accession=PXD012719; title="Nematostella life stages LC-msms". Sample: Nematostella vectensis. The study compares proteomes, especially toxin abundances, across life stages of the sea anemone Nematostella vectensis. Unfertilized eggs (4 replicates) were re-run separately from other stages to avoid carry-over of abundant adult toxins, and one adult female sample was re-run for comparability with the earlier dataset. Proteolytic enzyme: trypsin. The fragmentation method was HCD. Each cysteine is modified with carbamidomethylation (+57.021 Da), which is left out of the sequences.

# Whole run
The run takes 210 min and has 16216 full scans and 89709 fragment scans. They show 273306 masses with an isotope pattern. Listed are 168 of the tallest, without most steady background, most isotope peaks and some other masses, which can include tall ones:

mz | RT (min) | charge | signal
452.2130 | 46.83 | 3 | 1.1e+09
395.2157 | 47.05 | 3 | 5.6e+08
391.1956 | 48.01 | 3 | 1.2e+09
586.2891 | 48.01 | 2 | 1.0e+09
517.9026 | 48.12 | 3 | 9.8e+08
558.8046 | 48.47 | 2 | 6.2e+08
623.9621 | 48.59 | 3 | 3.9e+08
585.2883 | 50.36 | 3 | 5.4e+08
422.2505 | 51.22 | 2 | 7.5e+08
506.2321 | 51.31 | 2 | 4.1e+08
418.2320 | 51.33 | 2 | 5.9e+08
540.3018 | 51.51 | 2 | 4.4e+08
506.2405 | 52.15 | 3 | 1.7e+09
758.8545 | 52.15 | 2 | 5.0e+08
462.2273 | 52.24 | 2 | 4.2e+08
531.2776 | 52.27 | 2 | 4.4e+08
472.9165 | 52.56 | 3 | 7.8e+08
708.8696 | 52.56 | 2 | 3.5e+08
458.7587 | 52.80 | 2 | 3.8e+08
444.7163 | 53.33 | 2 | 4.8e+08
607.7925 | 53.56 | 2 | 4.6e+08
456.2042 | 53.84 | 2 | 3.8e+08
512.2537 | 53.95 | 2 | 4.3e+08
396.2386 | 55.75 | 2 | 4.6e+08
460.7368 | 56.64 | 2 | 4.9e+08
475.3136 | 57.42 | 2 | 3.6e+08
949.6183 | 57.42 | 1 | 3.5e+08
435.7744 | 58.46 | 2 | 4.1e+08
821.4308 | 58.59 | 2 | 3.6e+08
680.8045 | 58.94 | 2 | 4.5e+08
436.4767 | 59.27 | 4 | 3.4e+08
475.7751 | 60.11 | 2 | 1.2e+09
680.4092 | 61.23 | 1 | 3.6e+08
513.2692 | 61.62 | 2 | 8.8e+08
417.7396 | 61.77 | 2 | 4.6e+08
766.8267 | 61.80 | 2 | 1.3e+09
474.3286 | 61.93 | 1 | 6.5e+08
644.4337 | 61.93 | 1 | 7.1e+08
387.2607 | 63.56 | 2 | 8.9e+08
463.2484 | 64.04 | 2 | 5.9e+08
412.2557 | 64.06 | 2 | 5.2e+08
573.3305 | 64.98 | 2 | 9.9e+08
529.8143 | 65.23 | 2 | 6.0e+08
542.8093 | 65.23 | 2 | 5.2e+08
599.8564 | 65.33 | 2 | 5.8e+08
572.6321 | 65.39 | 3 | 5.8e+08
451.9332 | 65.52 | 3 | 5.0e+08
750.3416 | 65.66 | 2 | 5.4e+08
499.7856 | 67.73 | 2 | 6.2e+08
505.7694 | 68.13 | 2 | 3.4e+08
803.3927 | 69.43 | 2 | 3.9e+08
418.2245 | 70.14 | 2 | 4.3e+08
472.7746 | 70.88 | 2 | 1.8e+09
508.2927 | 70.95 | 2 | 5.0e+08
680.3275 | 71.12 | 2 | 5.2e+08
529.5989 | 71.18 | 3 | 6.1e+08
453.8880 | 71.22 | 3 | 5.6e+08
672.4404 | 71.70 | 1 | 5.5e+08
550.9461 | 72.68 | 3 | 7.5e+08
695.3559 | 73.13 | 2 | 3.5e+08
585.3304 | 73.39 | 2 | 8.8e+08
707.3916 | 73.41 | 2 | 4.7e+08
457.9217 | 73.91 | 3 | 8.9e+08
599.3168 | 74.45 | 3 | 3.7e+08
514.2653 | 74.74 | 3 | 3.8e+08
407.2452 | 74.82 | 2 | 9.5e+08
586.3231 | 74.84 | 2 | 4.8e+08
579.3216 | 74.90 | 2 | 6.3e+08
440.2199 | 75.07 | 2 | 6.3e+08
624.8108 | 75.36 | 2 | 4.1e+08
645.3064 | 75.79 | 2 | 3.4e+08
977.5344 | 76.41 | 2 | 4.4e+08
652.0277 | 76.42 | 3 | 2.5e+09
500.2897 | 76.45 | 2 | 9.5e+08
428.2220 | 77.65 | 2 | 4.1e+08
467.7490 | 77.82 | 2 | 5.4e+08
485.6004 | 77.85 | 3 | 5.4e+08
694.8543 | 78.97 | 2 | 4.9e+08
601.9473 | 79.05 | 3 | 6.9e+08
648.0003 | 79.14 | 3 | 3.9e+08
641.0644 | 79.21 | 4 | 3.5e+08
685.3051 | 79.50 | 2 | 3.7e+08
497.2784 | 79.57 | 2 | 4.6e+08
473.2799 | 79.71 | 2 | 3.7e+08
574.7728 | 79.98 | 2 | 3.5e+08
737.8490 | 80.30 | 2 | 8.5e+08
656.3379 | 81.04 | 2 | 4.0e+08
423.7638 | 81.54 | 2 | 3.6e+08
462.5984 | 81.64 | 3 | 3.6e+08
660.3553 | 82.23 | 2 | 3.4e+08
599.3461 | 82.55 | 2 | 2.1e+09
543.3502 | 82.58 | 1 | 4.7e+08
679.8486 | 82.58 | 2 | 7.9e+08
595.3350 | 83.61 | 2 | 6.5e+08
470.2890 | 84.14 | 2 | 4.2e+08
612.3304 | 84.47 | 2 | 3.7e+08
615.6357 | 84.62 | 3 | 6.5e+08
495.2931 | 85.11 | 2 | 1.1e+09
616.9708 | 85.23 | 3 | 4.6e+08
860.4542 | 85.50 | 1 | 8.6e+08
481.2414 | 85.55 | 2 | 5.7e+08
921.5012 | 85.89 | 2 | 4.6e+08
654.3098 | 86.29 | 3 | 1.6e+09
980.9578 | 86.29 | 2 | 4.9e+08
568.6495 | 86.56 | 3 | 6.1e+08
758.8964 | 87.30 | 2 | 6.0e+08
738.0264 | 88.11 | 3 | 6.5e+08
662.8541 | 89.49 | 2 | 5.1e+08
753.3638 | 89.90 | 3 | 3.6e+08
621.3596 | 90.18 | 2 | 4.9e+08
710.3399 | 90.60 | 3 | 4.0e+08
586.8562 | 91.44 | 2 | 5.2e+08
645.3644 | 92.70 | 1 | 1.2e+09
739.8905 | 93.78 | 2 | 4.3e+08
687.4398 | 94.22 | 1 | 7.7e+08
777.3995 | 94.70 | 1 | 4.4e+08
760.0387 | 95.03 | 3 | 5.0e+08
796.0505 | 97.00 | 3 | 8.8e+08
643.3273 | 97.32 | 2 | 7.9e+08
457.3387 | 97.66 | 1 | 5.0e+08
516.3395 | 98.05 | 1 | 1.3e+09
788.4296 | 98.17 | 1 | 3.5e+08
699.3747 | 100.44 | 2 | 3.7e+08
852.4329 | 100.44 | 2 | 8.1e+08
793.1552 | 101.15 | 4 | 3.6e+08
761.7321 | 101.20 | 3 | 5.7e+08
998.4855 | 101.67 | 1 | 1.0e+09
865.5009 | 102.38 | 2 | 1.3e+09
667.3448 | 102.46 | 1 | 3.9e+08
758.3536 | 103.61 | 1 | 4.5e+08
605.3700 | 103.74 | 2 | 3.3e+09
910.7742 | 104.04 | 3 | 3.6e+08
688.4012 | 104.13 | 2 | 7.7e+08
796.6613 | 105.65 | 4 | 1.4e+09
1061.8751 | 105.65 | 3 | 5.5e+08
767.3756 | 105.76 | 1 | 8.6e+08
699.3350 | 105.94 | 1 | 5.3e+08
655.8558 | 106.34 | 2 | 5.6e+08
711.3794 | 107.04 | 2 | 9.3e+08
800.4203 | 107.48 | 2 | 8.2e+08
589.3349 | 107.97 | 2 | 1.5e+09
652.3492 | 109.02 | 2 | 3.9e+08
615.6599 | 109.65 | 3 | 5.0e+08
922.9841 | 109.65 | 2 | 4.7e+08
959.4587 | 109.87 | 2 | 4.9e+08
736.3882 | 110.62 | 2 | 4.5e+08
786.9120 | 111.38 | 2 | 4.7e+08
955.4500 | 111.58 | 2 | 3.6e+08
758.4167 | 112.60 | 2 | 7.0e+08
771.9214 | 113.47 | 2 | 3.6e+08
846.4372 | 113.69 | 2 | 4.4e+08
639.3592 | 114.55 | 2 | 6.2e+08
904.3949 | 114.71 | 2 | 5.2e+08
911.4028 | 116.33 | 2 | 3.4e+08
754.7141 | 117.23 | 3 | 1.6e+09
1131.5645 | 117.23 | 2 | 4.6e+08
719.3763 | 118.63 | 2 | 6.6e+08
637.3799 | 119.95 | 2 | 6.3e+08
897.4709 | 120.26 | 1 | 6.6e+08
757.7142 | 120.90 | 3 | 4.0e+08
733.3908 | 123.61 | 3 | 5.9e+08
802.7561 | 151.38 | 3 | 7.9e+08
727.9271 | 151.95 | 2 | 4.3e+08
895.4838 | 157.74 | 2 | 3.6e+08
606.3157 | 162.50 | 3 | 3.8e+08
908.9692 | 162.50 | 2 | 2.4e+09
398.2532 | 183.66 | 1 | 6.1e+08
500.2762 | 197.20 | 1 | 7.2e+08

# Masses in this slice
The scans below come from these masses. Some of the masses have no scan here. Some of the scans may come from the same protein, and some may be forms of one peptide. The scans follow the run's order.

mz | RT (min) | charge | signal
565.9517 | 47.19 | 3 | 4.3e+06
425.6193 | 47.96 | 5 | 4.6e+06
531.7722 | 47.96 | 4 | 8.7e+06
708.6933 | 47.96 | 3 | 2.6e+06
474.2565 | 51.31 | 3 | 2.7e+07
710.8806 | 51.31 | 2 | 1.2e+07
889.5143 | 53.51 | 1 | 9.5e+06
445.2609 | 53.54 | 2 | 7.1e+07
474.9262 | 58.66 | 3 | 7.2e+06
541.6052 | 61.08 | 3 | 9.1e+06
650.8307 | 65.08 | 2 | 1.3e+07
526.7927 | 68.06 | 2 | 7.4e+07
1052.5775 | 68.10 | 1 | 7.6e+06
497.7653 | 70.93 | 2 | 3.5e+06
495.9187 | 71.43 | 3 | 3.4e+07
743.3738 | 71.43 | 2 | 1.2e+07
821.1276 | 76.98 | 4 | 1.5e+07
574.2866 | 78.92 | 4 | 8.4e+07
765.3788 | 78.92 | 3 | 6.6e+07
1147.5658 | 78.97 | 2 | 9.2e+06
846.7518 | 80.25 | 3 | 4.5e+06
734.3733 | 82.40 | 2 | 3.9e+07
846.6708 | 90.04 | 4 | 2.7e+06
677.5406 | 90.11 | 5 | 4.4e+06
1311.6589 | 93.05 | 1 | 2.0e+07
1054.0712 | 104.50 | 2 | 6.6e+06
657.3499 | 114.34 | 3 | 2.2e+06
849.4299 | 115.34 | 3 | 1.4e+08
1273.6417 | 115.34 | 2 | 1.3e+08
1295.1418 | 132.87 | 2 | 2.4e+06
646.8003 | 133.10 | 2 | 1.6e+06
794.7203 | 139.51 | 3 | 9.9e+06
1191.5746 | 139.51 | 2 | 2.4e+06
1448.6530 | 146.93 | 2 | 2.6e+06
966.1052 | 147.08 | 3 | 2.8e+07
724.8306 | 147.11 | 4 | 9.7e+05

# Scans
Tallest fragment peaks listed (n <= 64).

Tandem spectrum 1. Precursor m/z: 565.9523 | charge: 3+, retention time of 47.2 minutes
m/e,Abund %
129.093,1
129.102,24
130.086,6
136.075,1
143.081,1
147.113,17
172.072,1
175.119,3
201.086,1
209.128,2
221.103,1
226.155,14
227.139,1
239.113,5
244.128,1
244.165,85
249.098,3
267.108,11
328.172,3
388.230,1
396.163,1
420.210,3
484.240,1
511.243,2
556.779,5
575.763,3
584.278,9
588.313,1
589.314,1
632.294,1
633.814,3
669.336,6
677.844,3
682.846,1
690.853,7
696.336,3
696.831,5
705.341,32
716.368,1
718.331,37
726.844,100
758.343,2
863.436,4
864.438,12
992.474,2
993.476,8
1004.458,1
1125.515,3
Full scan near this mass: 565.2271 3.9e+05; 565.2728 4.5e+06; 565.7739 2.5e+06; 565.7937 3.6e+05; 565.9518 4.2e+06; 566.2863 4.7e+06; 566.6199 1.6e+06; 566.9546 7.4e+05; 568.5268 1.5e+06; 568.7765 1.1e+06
Top hit: [+43.0058]-QRPREEQAEVADPK
Est. probability: 85%
Annotation: 726.844 is b12 2+, 244.165 is y2, 718.331 is b12-NH3 2+, 129.102 is y1-H2O, 147.113 is y1, 226.155 is y2-H2O, 584.278 is b9 2+, 669.336 is b11 2+, 130.086 is y1-NH3, 328.172 is b2, 575.763 is b9-NH3 2+, 420.210 is b6 2+, 633.814 is b10 2+, 511.243 is b8-NH3 2+, 227.139 is y2-NH3, 484.240 is b7 2+, 201.086 is AE internal, 172.072 is b1

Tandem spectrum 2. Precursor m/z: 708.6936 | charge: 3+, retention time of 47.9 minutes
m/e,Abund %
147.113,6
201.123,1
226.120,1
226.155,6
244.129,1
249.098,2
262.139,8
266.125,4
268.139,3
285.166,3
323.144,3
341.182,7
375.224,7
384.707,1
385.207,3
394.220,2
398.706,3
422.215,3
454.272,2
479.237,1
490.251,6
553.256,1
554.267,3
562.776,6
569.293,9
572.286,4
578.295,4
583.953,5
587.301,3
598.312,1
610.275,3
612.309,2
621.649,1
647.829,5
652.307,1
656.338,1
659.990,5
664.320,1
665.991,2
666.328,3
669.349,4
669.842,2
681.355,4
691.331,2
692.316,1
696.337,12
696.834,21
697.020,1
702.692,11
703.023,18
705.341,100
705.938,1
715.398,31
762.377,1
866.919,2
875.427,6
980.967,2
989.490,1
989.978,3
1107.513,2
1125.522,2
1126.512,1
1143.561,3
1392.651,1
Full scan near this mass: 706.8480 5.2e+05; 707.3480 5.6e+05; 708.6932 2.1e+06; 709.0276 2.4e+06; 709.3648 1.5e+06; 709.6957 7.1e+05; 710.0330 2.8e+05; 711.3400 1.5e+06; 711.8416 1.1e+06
Top hit: QRPREEQAEVADPKDLDK
Est. probability: 99%
Annotation: 705.341 is b12 2+, 715.398 is y6, 696.834 is b12-NH3 2+, 703.023 is precursor-NH3 3+, 696.337 is b12-H2O 2+, 702.692 is precursor-H2O 3+, 569.293 is PKDLD internal, 262.139 is y2, 375.224 is y3, 341.182 is DPK internal, 490.251 is y4, 875.427 is b15 2+, 562.776 is b9 2+, 147.113 is y1, 226.155 is PK internal, 647.829 is b11 2+, 554.267 is b9-NH3 2+, 285.166 is b2, 268.139 is b2-NH3, 398.706 is b6 2+, 612.309 is b10 2+, 866.919 is b15-NH3 2+, 980.967 is b17-NH3 2+, 1107.513 is b9-NH3, 1392.651 is b12-NH3, 244.129 is y2-H2O, 989.490 is b17 2+

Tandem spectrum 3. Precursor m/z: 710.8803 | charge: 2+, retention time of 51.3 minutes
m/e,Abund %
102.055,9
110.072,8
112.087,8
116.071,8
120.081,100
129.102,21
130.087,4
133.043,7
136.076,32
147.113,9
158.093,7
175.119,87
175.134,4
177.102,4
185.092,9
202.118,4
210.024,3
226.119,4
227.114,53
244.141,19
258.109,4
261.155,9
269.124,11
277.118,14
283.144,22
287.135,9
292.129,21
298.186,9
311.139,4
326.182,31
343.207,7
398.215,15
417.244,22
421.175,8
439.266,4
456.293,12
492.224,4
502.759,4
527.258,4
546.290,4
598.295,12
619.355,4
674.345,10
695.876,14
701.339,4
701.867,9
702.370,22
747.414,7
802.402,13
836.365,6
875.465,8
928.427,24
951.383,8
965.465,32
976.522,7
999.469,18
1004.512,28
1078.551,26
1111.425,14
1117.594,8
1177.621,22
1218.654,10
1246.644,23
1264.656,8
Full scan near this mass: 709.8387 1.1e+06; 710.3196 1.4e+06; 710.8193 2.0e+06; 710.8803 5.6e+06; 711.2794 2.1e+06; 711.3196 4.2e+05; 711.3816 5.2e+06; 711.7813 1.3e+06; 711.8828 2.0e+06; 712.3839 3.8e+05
Top hit: SRVIYQQEIER
Est. probability: 99%
Annotation: 175.119 is y1, 227.114 is b2-NH3, 965.465 is y7, 136.076 is Y immonium, 326.182 is b3-NH3, 1004.512 is b8, 1078.551 is y8, 1246.644 is b10, 1177.621 is y9, 702.370 is precursor-NH3 2+, 417.244 is y3, 292.129 is YQ internal, 244.141 is b2, 802.402 is y6, 456.293 is b4, 674.345 is y5, 701.867 is precursor-H2O 2+, 287.135 is y2-NH3, 102.055 is E immonium, 112.087 is R-NH3 immonium, 1117.594 is b9, 875.465 is b7, 747.414 is b6, 976.522 is a8, 343.207 is b3, 158.093 is y1-NH3, 439.266 is b4-NH3, 619.355 is b5, 546.290 is y4, 502.759 is b8 2+, 258.109 is QE internal

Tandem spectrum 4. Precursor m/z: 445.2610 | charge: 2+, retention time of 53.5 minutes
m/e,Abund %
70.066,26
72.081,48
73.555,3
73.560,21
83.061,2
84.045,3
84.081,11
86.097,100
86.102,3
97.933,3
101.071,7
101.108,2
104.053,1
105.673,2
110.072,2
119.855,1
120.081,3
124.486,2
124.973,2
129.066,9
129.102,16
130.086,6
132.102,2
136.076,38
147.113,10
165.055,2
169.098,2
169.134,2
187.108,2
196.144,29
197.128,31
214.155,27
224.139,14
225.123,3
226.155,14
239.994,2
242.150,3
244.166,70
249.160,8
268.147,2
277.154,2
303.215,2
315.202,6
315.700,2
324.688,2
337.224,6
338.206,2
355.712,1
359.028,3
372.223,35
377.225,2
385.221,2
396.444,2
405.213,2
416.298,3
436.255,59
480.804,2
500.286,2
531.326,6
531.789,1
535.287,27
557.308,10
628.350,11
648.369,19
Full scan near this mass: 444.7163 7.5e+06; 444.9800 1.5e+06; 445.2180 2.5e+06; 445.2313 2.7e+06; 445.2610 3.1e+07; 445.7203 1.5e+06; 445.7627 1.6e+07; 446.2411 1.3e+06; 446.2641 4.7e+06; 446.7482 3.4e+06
Top hit: QILYGAPK
Est. probability: 99%
Annotation: 86.097 is L/I immonium, 244.166 is y2, 436.255 is precursor-H2O 2+, 136.076 is Y immonium, 372.223 is y4, 214.155 is a2, 535.287 is y5, 70.066 is P immonium, 648.369 is y6, 129.102 is y1-H2O, 224.139 is b2-H2O, 226.155 is y2-H2O, 84.081 is K-NH3 immonium, 628.350 is b6-H2O, 147.113 is y1, 557.308 is b5-H2O, 129.066 is GA internal, 249.160 is LY-CO internal, 101.071 is a1, 315.202 is y3, 337.224 is b3-H2O, 130.086 is y1-NH3, 84.045 is Q-NH3 immonium, 225.123 is b2-NH3, 242.150 is b2, 338.206 is b3-NH3, 101.108 is K immonium, 277.154 is LY internal, 324.688 is y6 2+, 268.147 is y5 2+, 405.213 is LYGA internal, 169.098 is AP internal, 500.286 is b4-H2O

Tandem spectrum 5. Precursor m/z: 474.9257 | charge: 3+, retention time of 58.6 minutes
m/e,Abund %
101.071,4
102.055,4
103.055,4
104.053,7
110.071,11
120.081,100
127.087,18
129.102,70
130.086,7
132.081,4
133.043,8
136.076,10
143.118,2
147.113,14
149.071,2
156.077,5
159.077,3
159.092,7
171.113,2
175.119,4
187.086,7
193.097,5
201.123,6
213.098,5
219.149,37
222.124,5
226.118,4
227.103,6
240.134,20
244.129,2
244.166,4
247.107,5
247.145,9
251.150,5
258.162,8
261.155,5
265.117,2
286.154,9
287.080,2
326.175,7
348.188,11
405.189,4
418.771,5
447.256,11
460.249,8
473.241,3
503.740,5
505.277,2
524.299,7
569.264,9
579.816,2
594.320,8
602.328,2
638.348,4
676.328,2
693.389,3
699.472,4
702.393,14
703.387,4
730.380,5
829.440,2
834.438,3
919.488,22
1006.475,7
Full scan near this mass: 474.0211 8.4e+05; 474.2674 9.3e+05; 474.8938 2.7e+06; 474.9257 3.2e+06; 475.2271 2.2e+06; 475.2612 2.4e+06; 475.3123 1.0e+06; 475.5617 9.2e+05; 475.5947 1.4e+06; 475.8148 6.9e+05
Top hit: FVEKPEVFVSNK
Est. probability: 99%
Annotation: 120.081 is F immonium, 129.102 is y1-H2O, 219.149 is a2, 919.488 is y8, 147.113 is y1, 348.188 is y3, 447.256 is y4, 247.145 is b2, 460.249 is y8 2+, 594.320 is y5, 130.086 is y1-NH3, 524.299 is y9 2+, 227.103 is PE internal, 730.380 is b6, 261.155 is y2, 102.055 is E immonium, 638.348 is y11 2+, 693.389 is y6, 473.241 is PEVF internal, 244.129 is y2-NH3, 579.816 is y10-H2O 2+, 829.440 is b7

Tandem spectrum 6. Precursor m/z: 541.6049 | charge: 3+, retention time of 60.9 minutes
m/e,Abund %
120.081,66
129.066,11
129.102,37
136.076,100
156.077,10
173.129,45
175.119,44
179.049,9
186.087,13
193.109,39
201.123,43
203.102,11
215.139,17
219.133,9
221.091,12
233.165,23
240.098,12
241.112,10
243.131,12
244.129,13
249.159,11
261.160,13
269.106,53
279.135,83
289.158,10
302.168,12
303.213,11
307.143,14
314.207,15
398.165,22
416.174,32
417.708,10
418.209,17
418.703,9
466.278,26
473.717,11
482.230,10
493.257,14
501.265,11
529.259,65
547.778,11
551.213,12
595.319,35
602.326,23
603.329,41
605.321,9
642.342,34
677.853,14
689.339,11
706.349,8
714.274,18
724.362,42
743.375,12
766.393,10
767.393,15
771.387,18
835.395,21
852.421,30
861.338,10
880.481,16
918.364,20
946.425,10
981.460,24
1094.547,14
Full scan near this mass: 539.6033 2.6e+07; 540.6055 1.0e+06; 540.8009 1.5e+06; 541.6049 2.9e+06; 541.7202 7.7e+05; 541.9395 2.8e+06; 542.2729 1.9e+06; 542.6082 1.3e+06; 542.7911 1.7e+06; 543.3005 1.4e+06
Top hit: HMFILEQEEYKR
Est. probability: 99%
Annotation: 136.076 is Y immonium, 120.081 is F immonium, 529.259 is b4, 269.106 is b2, 175.119 is y1, 724.362 is y5, 595.319 is y4, 642.342 is b5, 416.174 is b3, 852.421 is y6, 466.278 is y3, 981.460 is y7, 233.165 is FI-CO internal, 398.165 is b3-H2O, 835.395 is y6-NH3, 771.387 is b6, 215.139 is LE-CO internal, 1094.547 is y8, 677.853 is y10 2+, 261.160 is FI internal, 243.131 is LE internal, 743.375 is y11 2+, 547.778 is y8 2+, 501.265 is a4, 303.213 is y2, 482.230 is y7-H2O 2+, 417.708 is y6-H2O 2+, 241.112 is a2, 289.158 is y4-H2O 2+, 706.349 is y5-H2O

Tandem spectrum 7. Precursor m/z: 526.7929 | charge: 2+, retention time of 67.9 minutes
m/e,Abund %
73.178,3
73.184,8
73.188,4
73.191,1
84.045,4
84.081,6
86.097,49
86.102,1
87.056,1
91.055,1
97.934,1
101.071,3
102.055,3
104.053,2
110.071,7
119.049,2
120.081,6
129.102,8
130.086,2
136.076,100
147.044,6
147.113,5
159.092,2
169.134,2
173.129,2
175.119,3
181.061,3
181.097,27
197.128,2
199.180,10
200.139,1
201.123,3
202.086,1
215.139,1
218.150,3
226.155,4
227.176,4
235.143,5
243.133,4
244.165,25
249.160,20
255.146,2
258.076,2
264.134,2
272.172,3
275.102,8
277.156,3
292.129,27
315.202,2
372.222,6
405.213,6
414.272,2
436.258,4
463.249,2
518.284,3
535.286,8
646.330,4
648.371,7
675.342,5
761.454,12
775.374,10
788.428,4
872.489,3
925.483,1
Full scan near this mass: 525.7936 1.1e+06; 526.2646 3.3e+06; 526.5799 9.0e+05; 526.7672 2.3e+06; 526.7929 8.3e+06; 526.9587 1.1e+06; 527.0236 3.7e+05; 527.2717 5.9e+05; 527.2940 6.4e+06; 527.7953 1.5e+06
Against scan 4, the neutral mass is about 163.06 Da heavier. Shared peaks include scan 4's y1, y2, y3, y4, y5 and y6. Shifted by that mass: that scan's b2 to 405.213 (b3 here).
Top hit: YQILYGAPK
Est. probability: 99%
Annotation: 136.076 is Y immonium, 86.097 is L/I immonium, 292.129 is b2, 244.165 is y2, 249.160 is LY-CO internal, 761.454 is y7, 199.180 is IL-CO internal, 129.102 is y1-H2O, 535.286 is y5, 275.102 is b2-NH3, 648.371 is y6, 372.222 is y4, 405.213 is b3, 84.081 is K-NH3 immonium, 147.113 is y1, 227.176 is IL internal, 226.155 is y2-H2O, 84.045 is Q-NH3 immonium, 277.156 is LY internal, 101.071 is Q immonium, 872.489 is y8-NH3, 315.202 is y3, 130.086 is y1-NH3, 264.134 is a2

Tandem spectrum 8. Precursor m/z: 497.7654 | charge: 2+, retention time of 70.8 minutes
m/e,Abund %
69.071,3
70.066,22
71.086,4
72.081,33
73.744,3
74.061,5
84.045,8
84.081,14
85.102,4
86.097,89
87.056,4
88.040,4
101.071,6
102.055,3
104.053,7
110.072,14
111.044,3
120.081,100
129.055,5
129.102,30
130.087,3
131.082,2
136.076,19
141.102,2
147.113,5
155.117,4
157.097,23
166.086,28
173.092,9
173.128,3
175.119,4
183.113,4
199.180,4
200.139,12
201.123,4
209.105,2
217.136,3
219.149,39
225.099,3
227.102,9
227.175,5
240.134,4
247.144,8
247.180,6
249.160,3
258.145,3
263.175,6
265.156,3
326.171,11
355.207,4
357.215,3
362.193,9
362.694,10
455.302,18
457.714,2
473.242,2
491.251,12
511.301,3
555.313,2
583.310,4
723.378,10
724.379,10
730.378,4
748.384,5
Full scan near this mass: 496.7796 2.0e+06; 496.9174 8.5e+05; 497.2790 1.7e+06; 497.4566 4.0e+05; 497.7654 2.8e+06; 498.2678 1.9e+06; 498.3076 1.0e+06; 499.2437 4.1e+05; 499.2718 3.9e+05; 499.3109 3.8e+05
Top hit: FVEKPEVF
Est. probability: 30%
Annotation: 120.081 is F immonium, 219.149 is a2, 72.081 is V immonium, 166.086 is y1, 70.066 is P immonium, 84.081 is K-NH3 immonium, 491.251 is y4, 326.171 is PEV internal, 247.144 is b2, 84.045 is E-H2O immonium, 748.384 is y6, 730.378 is b6, 102.055 is E immonium, 265.156 is y2, 357.215 is VEK internal, 473.242 is y4-H2O

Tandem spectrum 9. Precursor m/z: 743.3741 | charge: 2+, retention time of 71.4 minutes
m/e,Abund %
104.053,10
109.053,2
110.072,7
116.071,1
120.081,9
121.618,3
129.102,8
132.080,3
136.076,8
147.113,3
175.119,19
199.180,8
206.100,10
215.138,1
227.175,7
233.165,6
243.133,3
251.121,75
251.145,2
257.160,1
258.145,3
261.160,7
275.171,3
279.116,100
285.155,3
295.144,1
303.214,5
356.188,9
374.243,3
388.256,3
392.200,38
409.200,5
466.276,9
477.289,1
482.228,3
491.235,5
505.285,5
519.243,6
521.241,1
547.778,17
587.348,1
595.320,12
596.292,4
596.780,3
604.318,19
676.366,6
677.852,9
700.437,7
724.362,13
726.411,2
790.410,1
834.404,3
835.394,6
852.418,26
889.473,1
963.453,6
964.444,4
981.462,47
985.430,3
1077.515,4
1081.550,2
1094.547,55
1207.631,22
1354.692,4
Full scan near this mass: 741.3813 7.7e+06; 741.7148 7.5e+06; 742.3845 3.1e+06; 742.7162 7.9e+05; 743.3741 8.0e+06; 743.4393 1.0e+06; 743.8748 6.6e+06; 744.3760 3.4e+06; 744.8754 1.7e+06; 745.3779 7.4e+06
Relative to scan 6, the neutral mass is about 137.06 Da lighter. Recurring here: that scan's y3, y4, y5, y6, y7, y8, y8 2+ and y10 2+. Moved by the same mass: that scan's b3 to 279.116 (b2 here), b4 to 392.200 (b3 here), b5 to 505.285 (b4 here).
Top hit: MFILEQEEYKR
Est. probability: 99%
Annotation: 279.116 is b2, 251.121 is a2, 1094.547 is y8, 981.462 is y7, 392.200 is b3, 852.418 is y6, 1207.631 is y9, 604.318 is y9 2+, 175.119 is y1, 547.778 is y8 2+, 724.362 is y5, 595.320 is y4, 104.053 is M immonium, 677.852 is y10 2+, 466.276 is y3, 120.081 is F immonium, 199.180 is IL-CO internal, 136.076 is Y immonium, 261.160 is FI internal, 227.175 is IL internal, 835.394 is y6-NH3, 233.165 is FI-CO internal, 963.453 is y7-H2O, 303.214 is y2, 491.235 is y7 2+, 505.285 is b4, 1077.515 is y8-NH3, 964.444 is y7-NH3, 1354.692 is y10, 374.243 is FIL internal, 243.133 is LE internal, 834.404 is y6-H2O, 482.228 is y7-H2O 2+, 477.289 is a4, 215.138 is LE-CO internal

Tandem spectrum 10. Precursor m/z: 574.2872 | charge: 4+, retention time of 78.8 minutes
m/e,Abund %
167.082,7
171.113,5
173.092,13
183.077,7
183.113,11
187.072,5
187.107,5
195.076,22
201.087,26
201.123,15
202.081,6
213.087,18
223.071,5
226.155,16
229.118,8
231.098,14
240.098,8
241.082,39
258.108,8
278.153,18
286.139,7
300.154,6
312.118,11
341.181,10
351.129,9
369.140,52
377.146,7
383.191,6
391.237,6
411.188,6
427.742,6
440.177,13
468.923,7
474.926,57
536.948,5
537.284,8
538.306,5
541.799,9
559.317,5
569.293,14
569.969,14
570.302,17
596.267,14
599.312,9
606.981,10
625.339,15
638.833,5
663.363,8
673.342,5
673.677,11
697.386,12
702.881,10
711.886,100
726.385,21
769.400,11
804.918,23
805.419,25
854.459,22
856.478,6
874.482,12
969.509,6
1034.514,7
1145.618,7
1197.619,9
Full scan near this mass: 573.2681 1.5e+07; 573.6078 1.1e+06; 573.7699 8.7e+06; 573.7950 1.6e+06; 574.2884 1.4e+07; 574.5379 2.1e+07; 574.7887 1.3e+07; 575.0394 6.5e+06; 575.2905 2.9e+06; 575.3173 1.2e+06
Top hit: EEQAEVADPKDLDKTSFLMK
Est. probability: 99%
Annotation: 711.886 is y12 2+, 474.926 is y12 3+, 369.140 is b3-H2O, 241.082 is b2-H2O, 201.087 is AE internal, 805.419 is y14 2+ iso1, 804.918 is y14 2+, 854.459 is y15 2+, 726.385 is y6, 213.087 is DP internal, 278.153 is y2, 570.302 is y15 3+ iso1, 226.155 is PK internal, 201.123 is EV-CO internal, 625.339 is y5, 231.098 is a2, 569.969 is y15 3+, 569.293 is PKDLD internal, 173.092 is AE-CO internal, 440.177 is b4-H2O, 697.386 is PKDLDK internal, 769.400 is y13 2+, 702.881 is y12-H2O 2+, 341.181 is DPK internal, 599.312 is y10 2+, 1197.619 is y10, 541.799 is y9 2+, 240.098 is EQ-H2O internal, 663.363 is y11 2+, 258.108 is EQ internal, 229.118 is EV internal, 537.284 is y14 3+ iso1, 286.139 is VAD internal, 183.077 is AE-H2O internal, 383.191 is VADP internal, 969.509 is y8, 391.237 is y3, 300.154 is AEV internal, 427.742 is y7 2+, 536.948 is y14 3+, 538.306 is y4, 187.072 is AD internal, 171.113 is VA internal

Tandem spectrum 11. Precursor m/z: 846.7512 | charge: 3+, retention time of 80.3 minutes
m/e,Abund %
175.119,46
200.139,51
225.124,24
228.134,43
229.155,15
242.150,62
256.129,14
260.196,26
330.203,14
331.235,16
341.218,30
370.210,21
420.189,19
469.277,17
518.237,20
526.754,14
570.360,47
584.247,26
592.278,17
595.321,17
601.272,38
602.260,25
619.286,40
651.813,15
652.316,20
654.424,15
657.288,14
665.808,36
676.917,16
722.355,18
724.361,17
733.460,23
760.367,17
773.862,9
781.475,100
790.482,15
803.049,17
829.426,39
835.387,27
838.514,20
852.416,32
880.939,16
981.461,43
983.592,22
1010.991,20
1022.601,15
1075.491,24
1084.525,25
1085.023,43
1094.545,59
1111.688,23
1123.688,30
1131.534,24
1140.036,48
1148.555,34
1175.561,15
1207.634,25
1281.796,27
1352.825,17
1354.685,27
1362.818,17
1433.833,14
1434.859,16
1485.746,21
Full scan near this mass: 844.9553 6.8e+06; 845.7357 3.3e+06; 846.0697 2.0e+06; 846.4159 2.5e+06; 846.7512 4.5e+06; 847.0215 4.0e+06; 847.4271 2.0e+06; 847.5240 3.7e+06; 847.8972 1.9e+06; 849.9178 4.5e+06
Top hit: LQQFFNHHMFILEQEEYKR selected as M+1
Est. probability: 99%
Annotation: 242.150 is b2, 1094.545 is y8, 1140.036 is y17-NH3 2+, 175.119 is y1, 1085.023 is y16 2+ iso1, 981.461 is y7, 665.808 is b10 2+, 1148.555 is y17 2+, 852.416 is y6, 835.387 is y6-NH3, 1354.685 is y10, 1207.634 is y9, 1084.525 is y16 2+, 225.124 is b2-NH3, 370.210 is b3, 1485.746 is y11, 518.237 is b8-NH3 2+, 1010.991 is y15 2+, 722.355 is b11 2+, 592.278 is b9 2+, 760.367 is b6-H2O, 724.361 is y5, 595.321 is y4, 526.754 is b8 2+, 657.288 is b10-NH3 2+

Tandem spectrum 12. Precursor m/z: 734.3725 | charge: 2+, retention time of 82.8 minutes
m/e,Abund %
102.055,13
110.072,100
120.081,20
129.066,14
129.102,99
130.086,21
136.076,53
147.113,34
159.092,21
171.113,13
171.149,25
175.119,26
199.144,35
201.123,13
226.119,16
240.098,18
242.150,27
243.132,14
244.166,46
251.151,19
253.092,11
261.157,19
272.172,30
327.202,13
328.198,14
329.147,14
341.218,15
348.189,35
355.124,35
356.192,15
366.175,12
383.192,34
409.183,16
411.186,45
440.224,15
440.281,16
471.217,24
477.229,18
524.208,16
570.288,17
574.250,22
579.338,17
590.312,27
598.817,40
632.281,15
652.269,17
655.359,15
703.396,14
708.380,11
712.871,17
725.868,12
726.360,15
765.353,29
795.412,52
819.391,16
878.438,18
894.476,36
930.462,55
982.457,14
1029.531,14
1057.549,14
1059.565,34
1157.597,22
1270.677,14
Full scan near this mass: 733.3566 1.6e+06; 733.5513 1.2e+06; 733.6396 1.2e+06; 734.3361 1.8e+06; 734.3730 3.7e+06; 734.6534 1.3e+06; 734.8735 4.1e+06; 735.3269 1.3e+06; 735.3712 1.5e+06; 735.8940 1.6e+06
Top hit: [+43.0058]-DLHDQLLLESNK
Est. probability: 55%
Annotation: 110.072 is H immonium, 129.102 is y1-H2O, 598.817 is y10 2+, 348.189 is y3, 147.113 is y1, 1059.565 is y9, 765.353 is b6, 590.312 is y5, 130.086 is y1-NH3, 261.157 is y2, 878.438 is b7, 477.229 is y4, 652.269 is b5, 524.208 is b4, 409.183 is b3, 655.359 is y11 2+, 703.396 is y6, 102.055 is E immonium, 366.175 is LHD internal, 725.868 is precursor-NH3 2+

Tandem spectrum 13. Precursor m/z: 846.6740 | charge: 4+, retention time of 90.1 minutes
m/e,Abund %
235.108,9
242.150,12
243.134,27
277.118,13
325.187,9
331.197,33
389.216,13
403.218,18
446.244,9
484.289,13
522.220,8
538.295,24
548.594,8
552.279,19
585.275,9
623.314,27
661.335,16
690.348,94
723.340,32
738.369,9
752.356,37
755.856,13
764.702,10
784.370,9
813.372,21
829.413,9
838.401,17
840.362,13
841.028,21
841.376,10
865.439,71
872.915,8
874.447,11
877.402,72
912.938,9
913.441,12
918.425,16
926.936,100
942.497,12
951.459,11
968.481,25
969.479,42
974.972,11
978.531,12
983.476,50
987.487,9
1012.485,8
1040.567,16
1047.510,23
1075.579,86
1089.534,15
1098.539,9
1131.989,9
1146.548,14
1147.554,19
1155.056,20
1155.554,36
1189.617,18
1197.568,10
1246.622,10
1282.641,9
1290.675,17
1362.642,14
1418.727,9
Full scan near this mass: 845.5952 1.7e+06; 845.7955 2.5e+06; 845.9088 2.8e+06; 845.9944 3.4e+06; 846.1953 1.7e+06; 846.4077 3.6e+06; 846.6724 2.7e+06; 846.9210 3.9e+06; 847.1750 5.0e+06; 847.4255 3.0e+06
Top hit: ADEEHKKQTGGSLEDQVIQTNPILEAYGNAK
Est. probability: 99%
Annotation: 926.936 is b17 2+, 1075.579 is y10, 877.402 is b16 2+, 865.439 is y8, 983.476 is b18 2+, 752.356 is y7, 1155.554 is b21 2+ iso1, 243.134 is LE internal, 623.314 is y6, 538.295 is y10 2+, 1047.510 is b19 2+, 813.372 is b15 2+, 1155.056 is b21 2+, 552.279 is y5, 1189.617 is y11, 838.401 is b7, 1290.675 is y12, 918.425 is b17-NH3 2+, 1089.534 is b20-NH3 2+, 1146.548 is b21-NH3 2+, 755.856 is b14 2+, 389.216 is y4, 242.150 is IQ internal, 978.531 is y9, 974.972 is b18-NH3 2+, 325.187 is NPI internal, 235.108 is AY internal, 585.275 is b16 3+, 1418.727 is y13

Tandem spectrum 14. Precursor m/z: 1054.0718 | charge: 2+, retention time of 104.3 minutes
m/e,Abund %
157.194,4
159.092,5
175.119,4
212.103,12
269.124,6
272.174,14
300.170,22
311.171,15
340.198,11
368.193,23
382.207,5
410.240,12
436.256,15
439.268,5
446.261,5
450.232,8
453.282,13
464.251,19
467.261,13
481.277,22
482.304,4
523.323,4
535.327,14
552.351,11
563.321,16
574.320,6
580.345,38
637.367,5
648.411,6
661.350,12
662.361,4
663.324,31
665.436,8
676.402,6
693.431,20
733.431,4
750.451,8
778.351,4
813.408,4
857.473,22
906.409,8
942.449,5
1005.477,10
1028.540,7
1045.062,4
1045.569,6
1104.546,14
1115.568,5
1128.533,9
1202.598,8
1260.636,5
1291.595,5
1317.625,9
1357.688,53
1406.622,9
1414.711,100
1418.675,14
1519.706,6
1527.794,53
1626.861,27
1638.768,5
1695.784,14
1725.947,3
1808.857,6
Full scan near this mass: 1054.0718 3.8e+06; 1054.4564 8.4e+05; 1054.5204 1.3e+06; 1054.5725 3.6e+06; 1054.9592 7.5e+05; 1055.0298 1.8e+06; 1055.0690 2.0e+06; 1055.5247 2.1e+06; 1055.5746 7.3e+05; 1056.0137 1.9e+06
Top hit: IGPNVVIGPGVVVQDGACLSR
Est. probability: 99%
Annotation: 1414.711 is y14, 1527.794 is y15, 1357.688 is y13, 580.345 is b6, 663.324 is y6, 1626.861 is y16, 368.193 is GPNV internal, 481.277 is b5, 693.431 is b7, 464.251 is b5-NH3, 563.321 is b6-NH3, 311.171 is PNV internal, 1104.546 is y10, 453.282 is a5, 410.240 is PNVV internal, 212.103 is PN internal, 552.351 is a6, 1005.477 is y9, 750.451 is b8, 906.409 is y8, 665.436 is a7, 269.124 is GPN internal, 676.402 is b7-NH3, 1045.569 is precursor-H2O 2+ iso1, 1260.636 is y12, 382.207 is b4, 523.323 is PNVVI internal, 175.119 is y1, 1045.062 is precursor-H2O 2+, 778.351 is y7, 733.431 is b8-NH3, 1725.947 is y17
Probably co-isolated: DANCQLDYWESDEPIPR, 2+, precursor 1054.45. Ions: 272.174 is y2, 813.408 is y7, 942.449 is y8, 1128.533 is y9, 1291.595 is y10, 1406.622 is y11, 1519.706 is y12

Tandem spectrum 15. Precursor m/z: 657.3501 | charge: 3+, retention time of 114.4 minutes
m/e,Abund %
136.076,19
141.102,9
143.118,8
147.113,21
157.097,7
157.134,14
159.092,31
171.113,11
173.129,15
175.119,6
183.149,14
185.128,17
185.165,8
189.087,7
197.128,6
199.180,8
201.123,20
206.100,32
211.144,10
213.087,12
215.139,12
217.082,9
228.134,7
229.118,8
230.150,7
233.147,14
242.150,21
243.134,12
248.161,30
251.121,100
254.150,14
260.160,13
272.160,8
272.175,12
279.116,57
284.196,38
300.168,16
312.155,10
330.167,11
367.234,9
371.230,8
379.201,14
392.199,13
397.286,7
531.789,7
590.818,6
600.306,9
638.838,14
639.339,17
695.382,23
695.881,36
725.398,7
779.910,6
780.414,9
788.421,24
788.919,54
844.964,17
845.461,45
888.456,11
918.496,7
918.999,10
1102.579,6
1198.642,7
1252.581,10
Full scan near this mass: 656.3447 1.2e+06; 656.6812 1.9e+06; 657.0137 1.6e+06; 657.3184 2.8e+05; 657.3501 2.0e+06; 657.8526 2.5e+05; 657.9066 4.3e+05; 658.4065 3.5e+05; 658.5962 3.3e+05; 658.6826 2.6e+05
Top hit: MFLWLVDRANQTLMTK selected as M+3
Est. probability: 99%
Annotation: 251.121 is a2, 279.116 is b2, 788.919 is y13 2+ iso1, 845.461 is y14 2+ iso1, 695.881 is y12 2+ iso1, 159.092 is W immonium, 248.161 is y2, 788.421 is y13 2+, 695.382 is y12 2+, 147.113 is y1, 844.964 is y14 2+, 639.339 is y11 2+ iso1, 379.201 is y3, 638.838 is y11 2+, 392.199 is b3, 888.456 is y8-H2O, 918.999 is y15 2+ iso1, 780.414 is y13-NH3 2+ iso1, 918.496 is y15 2+, 230.150 is y2-H2O, 531.789 is y9 2+, 779.910 is y13-NH3 2+

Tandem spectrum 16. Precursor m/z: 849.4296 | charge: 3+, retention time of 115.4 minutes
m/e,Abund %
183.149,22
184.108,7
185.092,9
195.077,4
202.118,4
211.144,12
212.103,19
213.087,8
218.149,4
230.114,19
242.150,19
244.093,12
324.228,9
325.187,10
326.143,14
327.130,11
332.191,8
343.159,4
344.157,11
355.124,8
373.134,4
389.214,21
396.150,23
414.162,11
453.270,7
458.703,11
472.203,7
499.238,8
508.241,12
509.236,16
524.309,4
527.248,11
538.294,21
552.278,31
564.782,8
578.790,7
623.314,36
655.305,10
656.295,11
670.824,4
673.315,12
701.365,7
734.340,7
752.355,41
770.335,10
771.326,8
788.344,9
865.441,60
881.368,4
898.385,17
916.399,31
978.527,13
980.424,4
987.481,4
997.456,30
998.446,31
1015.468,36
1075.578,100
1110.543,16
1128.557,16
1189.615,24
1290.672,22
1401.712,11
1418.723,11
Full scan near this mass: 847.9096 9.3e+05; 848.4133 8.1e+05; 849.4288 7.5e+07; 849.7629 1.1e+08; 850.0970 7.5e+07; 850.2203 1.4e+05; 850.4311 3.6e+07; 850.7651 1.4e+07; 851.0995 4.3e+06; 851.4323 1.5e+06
Relative to scan 13, this peptide measures about 837.40 Da lighter. Shared peaks include that scan's y7, y8, y9, y10, y10 2+, y11, y12 and y13.
Top hit: QTGGSLEDQVIQTNPILEAYGNAK
Est. probability: 99%
Annotation: 1075.578 is y10, 865.441 is y8, 752.355 is y7, 623.314 is y6, 1015.468 is b10, 916.399 is b9, 552.278 is y5, 998.446 is b10-NH3, 997.456 is b10-H2O, 1189.615 is y11, 183.149 is PI-CO internal, 1290.672 is y12, 538.294 is y10 2+, 389.214 is y4, 242.150 is IQ internal, 212.103 is b2-H2O, 230.114 is b2, 898.385 is b9-H2O, 1128.557 is b11, 1110.543 is b11-H2O, 326.143 is b4-H2O, 978.527 is y9, 244.093 is DQ internal, 673.315 is b7, 211.144 is PI internal, 1401.712 is y13-NH3, 414.162 is b5-NH3, 656.295 is b7-NH3, 327.130 is b4-NH3, 527.248 is b6-NH3, 1418.723 is y13, 344.157 is b4, 770.335 is b8-H2O, 325.187 is NPI internal, 655.305 is b7-H2O, 324.228 is PIL internal, 788.344 is b8, 213.087 is b2-NH3, 771.326 is b8-NH3, 355.124 is EDQ-H2O internal, 332.191 is y3, 453.270 is PILE internal, 734.340 is y7-H2O, 472.203 is EDQV internal, 343.159 is DQV internal, 218.149 is y2, 373.134 is EDQ internal, 202.118 is a2, 524.309 is PILEA internal

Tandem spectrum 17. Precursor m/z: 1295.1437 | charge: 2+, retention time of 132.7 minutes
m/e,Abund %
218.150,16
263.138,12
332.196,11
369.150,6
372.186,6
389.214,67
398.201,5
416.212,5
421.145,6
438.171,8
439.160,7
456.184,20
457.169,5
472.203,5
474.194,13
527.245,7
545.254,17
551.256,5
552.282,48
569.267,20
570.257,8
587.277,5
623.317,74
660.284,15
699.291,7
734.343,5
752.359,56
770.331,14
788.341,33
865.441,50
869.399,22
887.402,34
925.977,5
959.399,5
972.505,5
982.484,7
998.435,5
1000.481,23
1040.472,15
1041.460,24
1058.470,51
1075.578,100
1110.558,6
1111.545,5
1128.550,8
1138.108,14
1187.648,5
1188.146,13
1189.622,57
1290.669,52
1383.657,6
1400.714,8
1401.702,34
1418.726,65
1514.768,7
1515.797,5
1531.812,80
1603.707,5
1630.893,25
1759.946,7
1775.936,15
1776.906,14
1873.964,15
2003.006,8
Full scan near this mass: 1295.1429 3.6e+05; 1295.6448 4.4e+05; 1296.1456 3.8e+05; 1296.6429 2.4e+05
Top hit: [+43.0058]-QTGGSLEDQVIQTNPILEAYGNAK
Est. probability: 50%
Annotation: 1075.578 is y10, 1531.812 is y14, 623.317 is y6, 389.214 is y4, 1418.726 is y13, 1189.622 is y11, 752.359 is y7, 1290.669 is y12, 1058.470 is b10, 865.441 is y8, 552.282 is y5, 1401.702 is y13-NH3, 1630.893 is y15, 569.267 is b6-H2O, 456.184 is b5-H2O, 218.150 is y2, 1873.964 is y17, 1040.472 is b10-H2O, 474.194 is b5, 332.196 is y3, 570.257 is b6-NH3, 2003.006 is y18, 1400.714 is y13-H2O, 699.291 is b7-NH3, 369.150 is b4-H2O, 372.186 is y4-NH3, 457.169 is b5-NH3, 734.343 is y7-H2O, 587.277 is b6, 959.399 is b9, 472.203 is EDQV internal

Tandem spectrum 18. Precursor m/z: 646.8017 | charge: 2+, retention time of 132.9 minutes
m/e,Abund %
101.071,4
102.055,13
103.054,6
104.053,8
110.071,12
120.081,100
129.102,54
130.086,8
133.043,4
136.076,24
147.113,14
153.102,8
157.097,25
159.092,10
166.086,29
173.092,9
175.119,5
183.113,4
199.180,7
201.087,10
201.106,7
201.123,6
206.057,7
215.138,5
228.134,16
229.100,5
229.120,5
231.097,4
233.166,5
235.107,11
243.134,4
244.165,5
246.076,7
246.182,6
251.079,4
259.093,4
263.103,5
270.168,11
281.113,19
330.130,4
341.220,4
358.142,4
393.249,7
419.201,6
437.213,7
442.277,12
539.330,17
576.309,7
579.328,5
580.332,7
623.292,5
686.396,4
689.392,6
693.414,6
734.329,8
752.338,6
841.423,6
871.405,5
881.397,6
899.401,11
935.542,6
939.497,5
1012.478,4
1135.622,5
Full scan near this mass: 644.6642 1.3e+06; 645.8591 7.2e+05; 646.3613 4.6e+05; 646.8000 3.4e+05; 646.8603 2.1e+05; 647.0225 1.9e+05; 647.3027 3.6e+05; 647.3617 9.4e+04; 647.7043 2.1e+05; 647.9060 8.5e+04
Top hit: EGIHWEFIDF
Est. probability: 99%
Annotation: 120.081 is F immonium, 166.086 is y1, 281.113 is y2, 102.055 is a1, 110.071 is H immonium, 899.401 is b7, 159.092 is W immonium, 734.329 is b6-H2O, 437.213 is b4, 881.397 is b7-H2O, 752.338 is b6, 419.201 is b4-H2O, 623.292 is b5, 871.405 is a7, 263.103 is y2-H2O, 1012.478 is b8

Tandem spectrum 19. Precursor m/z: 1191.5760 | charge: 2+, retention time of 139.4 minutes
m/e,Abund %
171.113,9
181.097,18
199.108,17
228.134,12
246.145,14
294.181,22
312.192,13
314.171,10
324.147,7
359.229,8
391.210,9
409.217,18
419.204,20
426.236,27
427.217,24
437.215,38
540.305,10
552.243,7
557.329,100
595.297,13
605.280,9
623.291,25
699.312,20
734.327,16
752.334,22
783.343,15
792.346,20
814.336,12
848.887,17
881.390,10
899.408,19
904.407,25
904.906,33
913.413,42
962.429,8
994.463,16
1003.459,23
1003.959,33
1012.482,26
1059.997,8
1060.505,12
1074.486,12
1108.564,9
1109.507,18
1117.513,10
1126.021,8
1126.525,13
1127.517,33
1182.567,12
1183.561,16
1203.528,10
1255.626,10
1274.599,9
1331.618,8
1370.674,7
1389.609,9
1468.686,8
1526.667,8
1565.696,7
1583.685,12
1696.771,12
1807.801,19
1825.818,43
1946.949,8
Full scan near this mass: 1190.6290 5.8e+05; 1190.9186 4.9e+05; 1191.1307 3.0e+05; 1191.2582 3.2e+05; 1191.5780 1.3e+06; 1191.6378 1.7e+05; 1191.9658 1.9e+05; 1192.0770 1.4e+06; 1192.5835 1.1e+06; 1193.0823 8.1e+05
Against scan 18, the neutral mass is about 1089.55 Da heavier. Shared peaks include scan 18's b4, b5, b6, b7 and b8. Shifted by that mass: that scan's y1 to 1255.626 (y11 here), y2 to 1370.674 (y12 here).
Top hit: EGIHWEFIDFGHDLEPTINL
Est. probability: 99%
Annotation: 557.329 is y5, 1825.818 is b15, 913.413 is b15 2+, 437.215 is b4, 904.906 is b15-H2O 2+ iso1, 1003.959 is b17-H2O 2+ iso1, 1127.517 is b9, 426.236 is PTIN internal, 1012.482 is b8, 623.291 is b5, 904.407 is b15-H2O 2+, 1003.459 is b17-H2O 2+, 294.181 is PTI-H2O internal, 752.334 is b6, 419.204 is b4-H2O, 792.346 is b13 2+, 899.408 is b7, 1807.801 is b15-H2O, 181.097 is PT-H2O internal, 409.217 is a4, 1109.507 is b9-H2O, 848.887 is b14 2+, 199.108 is PT internal, 994.463 is b8-H2O, 734.327 is b6-H2O, 783.343 is b13-H2O 2+, 246.145 is y2, 1126.525 is b19 2+ iso1, 312.192 is PTI internal, 595.297 is a5, 1583.685 is b13, 228.134 is y2-H2O, 1696.771 is b14, 1060.505 is b18-H2O 2+ iso1, 1182.567 is precursor-H2O 2+, 1255.626 is y11, 1117.513 is b19-NH3 2+, 881.390 is b7-H2O, 540.305 is y5-NH3, 605.280 is b5-H2O, 1274.599 is b10, 1108.564 is y10, 171.113 is GI internal, 1126.021 is b19 2+, 1059.997 is b18-H2O 2+, 1468.686 is b12, 359.229 is y3, 1331.618 is b11, 324.147 is HW internal, 1370.674 is y12, 1565.696 is b13-H2O

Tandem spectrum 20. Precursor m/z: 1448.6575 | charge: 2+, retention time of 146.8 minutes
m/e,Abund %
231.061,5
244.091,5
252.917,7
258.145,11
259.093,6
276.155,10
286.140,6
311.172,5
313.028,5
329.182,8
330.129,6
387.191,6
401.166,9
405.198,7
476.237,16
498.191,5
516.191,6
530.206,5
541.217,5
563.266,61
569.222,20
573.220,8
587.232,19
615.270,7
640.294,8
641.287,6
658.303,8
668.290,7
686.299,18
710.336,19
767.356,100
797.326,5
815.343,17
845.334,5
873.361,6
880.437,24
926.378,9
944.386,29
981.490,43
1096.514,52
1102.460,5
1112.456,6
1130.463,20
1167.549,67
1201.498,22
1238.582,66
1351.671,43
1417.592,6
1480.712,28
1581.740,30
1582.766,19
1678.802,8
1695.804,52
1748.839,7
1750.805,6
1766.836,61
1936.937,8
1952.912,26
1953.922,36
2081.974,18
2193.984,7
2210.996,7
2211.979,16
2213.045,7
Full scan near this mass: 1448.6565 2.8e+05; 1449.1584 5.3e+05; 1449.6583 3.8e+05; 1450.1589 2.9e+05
Top hit: ADGIDDVEEWANTELAADTLGFSAEEK
Est. probability: 99%
Annotation: 767.356 is y7, 1167.549 is y11, 1238.582 is y12, 563.266 is y5, 1766.836 is y17, 1096.514 is y10, 1695.804 is y16, 1351.671 is y13, 981.490 is y9, 1953.922 is y18 iso1, 1581.740 is y15, 944.386 is b9, 1480.712 is y14, 1952.912 is y18, 880.437 is y8, 1201.498 is b11, 1130.463 is b10, 569.222 is b6-H2O, 710.336 is y6, 587.232 is b6, 686.299 is b7, 2081.974 is y19, 815.343 is b8, 476.237 is y4, 258.145 is y2-H2O, 276.155 is y2, 926.378 is b9-H2O, 401.166 is DGID internal, 1678.802 is y16-NH3, 658.303 is a7, 668.290 is b7-H2O, 1748.839 is y17-H2O, 2210.996 is y20, 405.198 is y3, 2193.984 is y20-NH3, 1112.456 is b10-H2O, 330.129 is DDV internal, 259.093 is EE internal, 286.140 is DGI internal, 387.191 is y3-H2O, 797.326 is b8-H2O, 231.061 is DD internal, 244.091 is b3, 1102.460 is a10

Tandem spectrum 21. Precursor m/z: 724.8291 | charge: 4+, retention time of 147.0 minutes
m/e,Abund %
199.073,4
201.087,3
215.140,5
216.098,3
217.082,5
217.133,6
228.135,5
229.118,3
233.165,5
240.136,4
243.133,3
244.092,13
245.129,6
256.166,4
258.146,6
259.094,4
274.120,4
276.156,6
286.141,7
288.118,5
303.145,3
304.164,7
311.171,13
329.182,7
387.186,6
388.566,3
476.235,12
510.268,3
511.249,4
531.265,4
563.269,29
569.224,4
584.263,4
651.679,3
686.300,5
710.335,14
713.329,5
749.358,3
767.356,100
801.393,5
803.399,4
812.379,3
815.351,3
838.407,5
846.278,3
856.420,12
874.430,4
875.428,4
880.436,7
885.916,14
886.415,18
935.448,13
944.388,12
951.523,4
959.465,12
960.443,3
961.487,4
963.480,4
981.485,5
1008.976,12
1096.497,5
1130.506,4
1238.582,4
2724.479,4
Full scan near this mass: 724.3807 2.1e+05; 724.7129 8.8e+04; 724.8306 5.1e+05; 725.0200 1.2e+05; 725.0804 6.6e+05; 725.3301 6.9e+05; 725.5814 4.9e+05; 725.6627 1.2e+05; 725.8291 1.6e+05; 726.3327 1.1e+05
Same neutral mass as scan 20, at another charge and at about the same time. Recurring here: that scan's y4, y5, y6, y7, y8, y9, y10 and y12.
Top hit: ADGIDDVEEWANTELAADTLGFSAEEK
Est. probability: 99%
Annotation: 767.356 is y7, 563.269 is y5, 710.335 is y6, 244.092 is b3, 944.388 is b9, 476.235 is y4, 880.436 is y8, 286.141 is DGI internal, 276.156 is y2, 387.186 is y3-H2O, 258.146 is y2-H2O, 686.300 is b7, 1096.497 is y10, 217.082 is DT internal, 981.485 is y9, 215.140 is TL internal, 288.118 is ADT internal, 256.166 is LAA internal, 569.224 is b6-H2O, 963.480 is y9-H2O, 1238.582 is y12, 199.073 is DT-H2O internal, 259.094 is EE internal, 243.133 is EL internal, 815.351 is b8, 749.358 is y7-H2O, 229.118 is ID internal, 216.098 is a3, 201.087 is AE internal

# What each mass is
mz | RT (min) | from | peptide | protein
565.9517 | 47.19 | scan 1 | [+43.0058]-QRPREEQAEVADPK | Uncharacterized protein (A7RUG0)
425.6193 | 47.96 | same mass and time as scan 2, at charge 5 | QRPREEQAEVADPKDLDK | Uncharacterized protein (A7RUG0)
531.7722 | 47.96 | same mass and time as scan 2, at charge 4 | QRPREEQAEVADPKDLDK | Uncharacterized protein (A7RUG0)
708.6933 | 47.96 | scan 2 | QRPREEQAEVADPKDLDK | Uncharacterized protein (A7RUG0)
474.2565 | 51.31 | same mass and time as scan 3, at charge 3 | SRVIYQQEIER | Uncharacterized protein (A7RUG0)
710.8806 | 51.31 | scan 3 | SRVIYQQEIER | Uncharacterized protein (A7RUG0)
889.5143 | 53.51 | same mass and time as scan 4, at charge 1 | QILYGAPK | Uncharacterized protein (A7RUG0)
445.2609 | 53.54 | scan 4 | QILYGAPK | Uncharacterized protein (A7RUG0)
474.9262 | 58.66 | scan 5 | FVEKPEVFVSNK | mannose-1-phosphate guanylyltransferase (A7RT58)
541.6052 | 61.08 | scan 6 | HMFILEQEEYKR | Uncharacterized protein (A7RUG0)
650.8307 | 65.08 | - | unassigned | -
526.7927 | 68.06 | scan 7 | YQILYGAPK | Uncharacterized protein (A7RUG0)
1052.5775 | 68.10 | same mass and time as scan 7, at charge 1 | YQILYGAPK | Uncharacterized protein (A7RUG0)
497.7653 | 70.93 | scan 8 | FVEKPEVF (only a guess) | mannose-1-phosphate guanylyltransferase (A7RT58), if the peptide is right
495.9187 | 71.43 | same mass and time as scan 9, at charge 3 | MFILEQEEYKR | Uncharacterized protein (A7RUG0)
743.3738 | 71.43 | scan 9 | MFILEQEEYKR | Uncharacterized protein (A7RUG0)
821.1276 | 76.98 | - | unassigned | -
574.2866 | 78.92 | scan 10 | EEQAEVADPKDLDKTSFLMK | Uncharacterized protein (A7RUG0)
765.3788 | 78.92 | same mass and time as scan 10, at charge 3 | EEQAEVADPKDLDKTSFLMK | Uncharacterized protein (A7RUG0)
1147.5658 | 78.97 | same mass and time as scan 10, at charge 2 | EEQAEVADPKDLDKTSFLMK | Uncharacterized protein (A7RUG0)
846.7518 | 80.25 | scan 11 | LQQFFNHHMFILEQEEYKR selected as M+1 | Uncharacterized protein (A7RUG0)
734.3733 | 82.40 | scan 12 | [+43.0058]-DLHDQLLLESNK (uncertain) | Uncharacterized protein (A7RUG0), if the peptide is right
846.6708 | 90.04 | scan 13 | ADEEHKKQTGGSLEDQVIQTNPILEAYGNAK | Uncharacterized protein (A7RUG0)
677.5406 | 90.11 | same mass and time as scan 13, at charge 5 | ADEEHKKQTGGSLEDQVIQTNPILEAYGNAK | Uncharacterized protein (A7RUG0)
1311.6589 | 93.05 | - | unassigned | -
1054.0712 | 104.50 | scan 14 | IGPNVVIGPGVVVQDGACLSR | mannose-1-phosphate guanylyltransferase (A7RT58)
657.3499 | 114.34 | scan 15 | MFLWLVDRANQTLMTK selected as M+3 | Uncharacterized protein (A7RUG0)
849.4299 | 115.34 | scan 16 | QTGGSLEDQVIQTNPILEAYGNAK | Uncharacterized protein (A7RUG0)
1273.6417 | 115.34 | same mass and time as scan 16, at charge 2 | QTGGSLEDQVIQTNPILEAYGNAK | Uncharacterized protein (A7RUG0)
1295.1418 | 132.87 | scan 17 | [+43.0058]-QTGGSLEDQVIQTNPILEAYGNAK (only a guess) | Uncharacterized protein (A7RUG0), if the peptide is right
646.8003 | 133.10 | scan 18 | EGIHWEFIDF | Uncharacterized protein (A7RUG0)
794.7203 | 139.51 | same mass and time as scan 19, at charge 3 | EGIHWEFIDFGHDLEPTINL | Uncharacterized protein (A7RUG0)
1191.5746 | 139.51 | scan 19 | EGIHWEFIDFGHDLEPTINL | Uncharacterized protein (A7RUG0)
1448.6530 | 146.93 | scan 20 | ADGIDDVEEWANTELAADTLGFSAEEK | Uncharacterized protein (A7RUG0)
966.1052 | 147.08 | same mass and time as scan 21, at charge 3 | ADGIDDVEEWANTELAADTLGFSAEEK | Uncharacterized protein (A7RUG0)
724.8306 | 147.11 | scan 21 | ADGIDDVEEWANTELAADTLGFSAEEK | Uncharacterized protein (A7RUG0)

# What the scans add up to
- Scans 1, 2, 3, 4, 6, 7, 9, 10, 11, 13, 15, 16, 18, 19, 20 and 21: 15 peptides of Uncharacterized protein (NEMVEDRAFT_v1g93924, A7RUG0). These scans cover residues 200-230, 267-277, 283-291, 317-343, 363-386, 432-447 and 482-520 of its 521 residues. Scans 12 and 17 may belong here too.
- Scans 5 and 14: 2 peptides of mannose-1-phosphate guanylyltransferase (NEMVEDRAFT_v1g162365, A7RT58). These scans cover residues 159-170 and 268-288 of its 360 residues. Scan 8 may belong here too.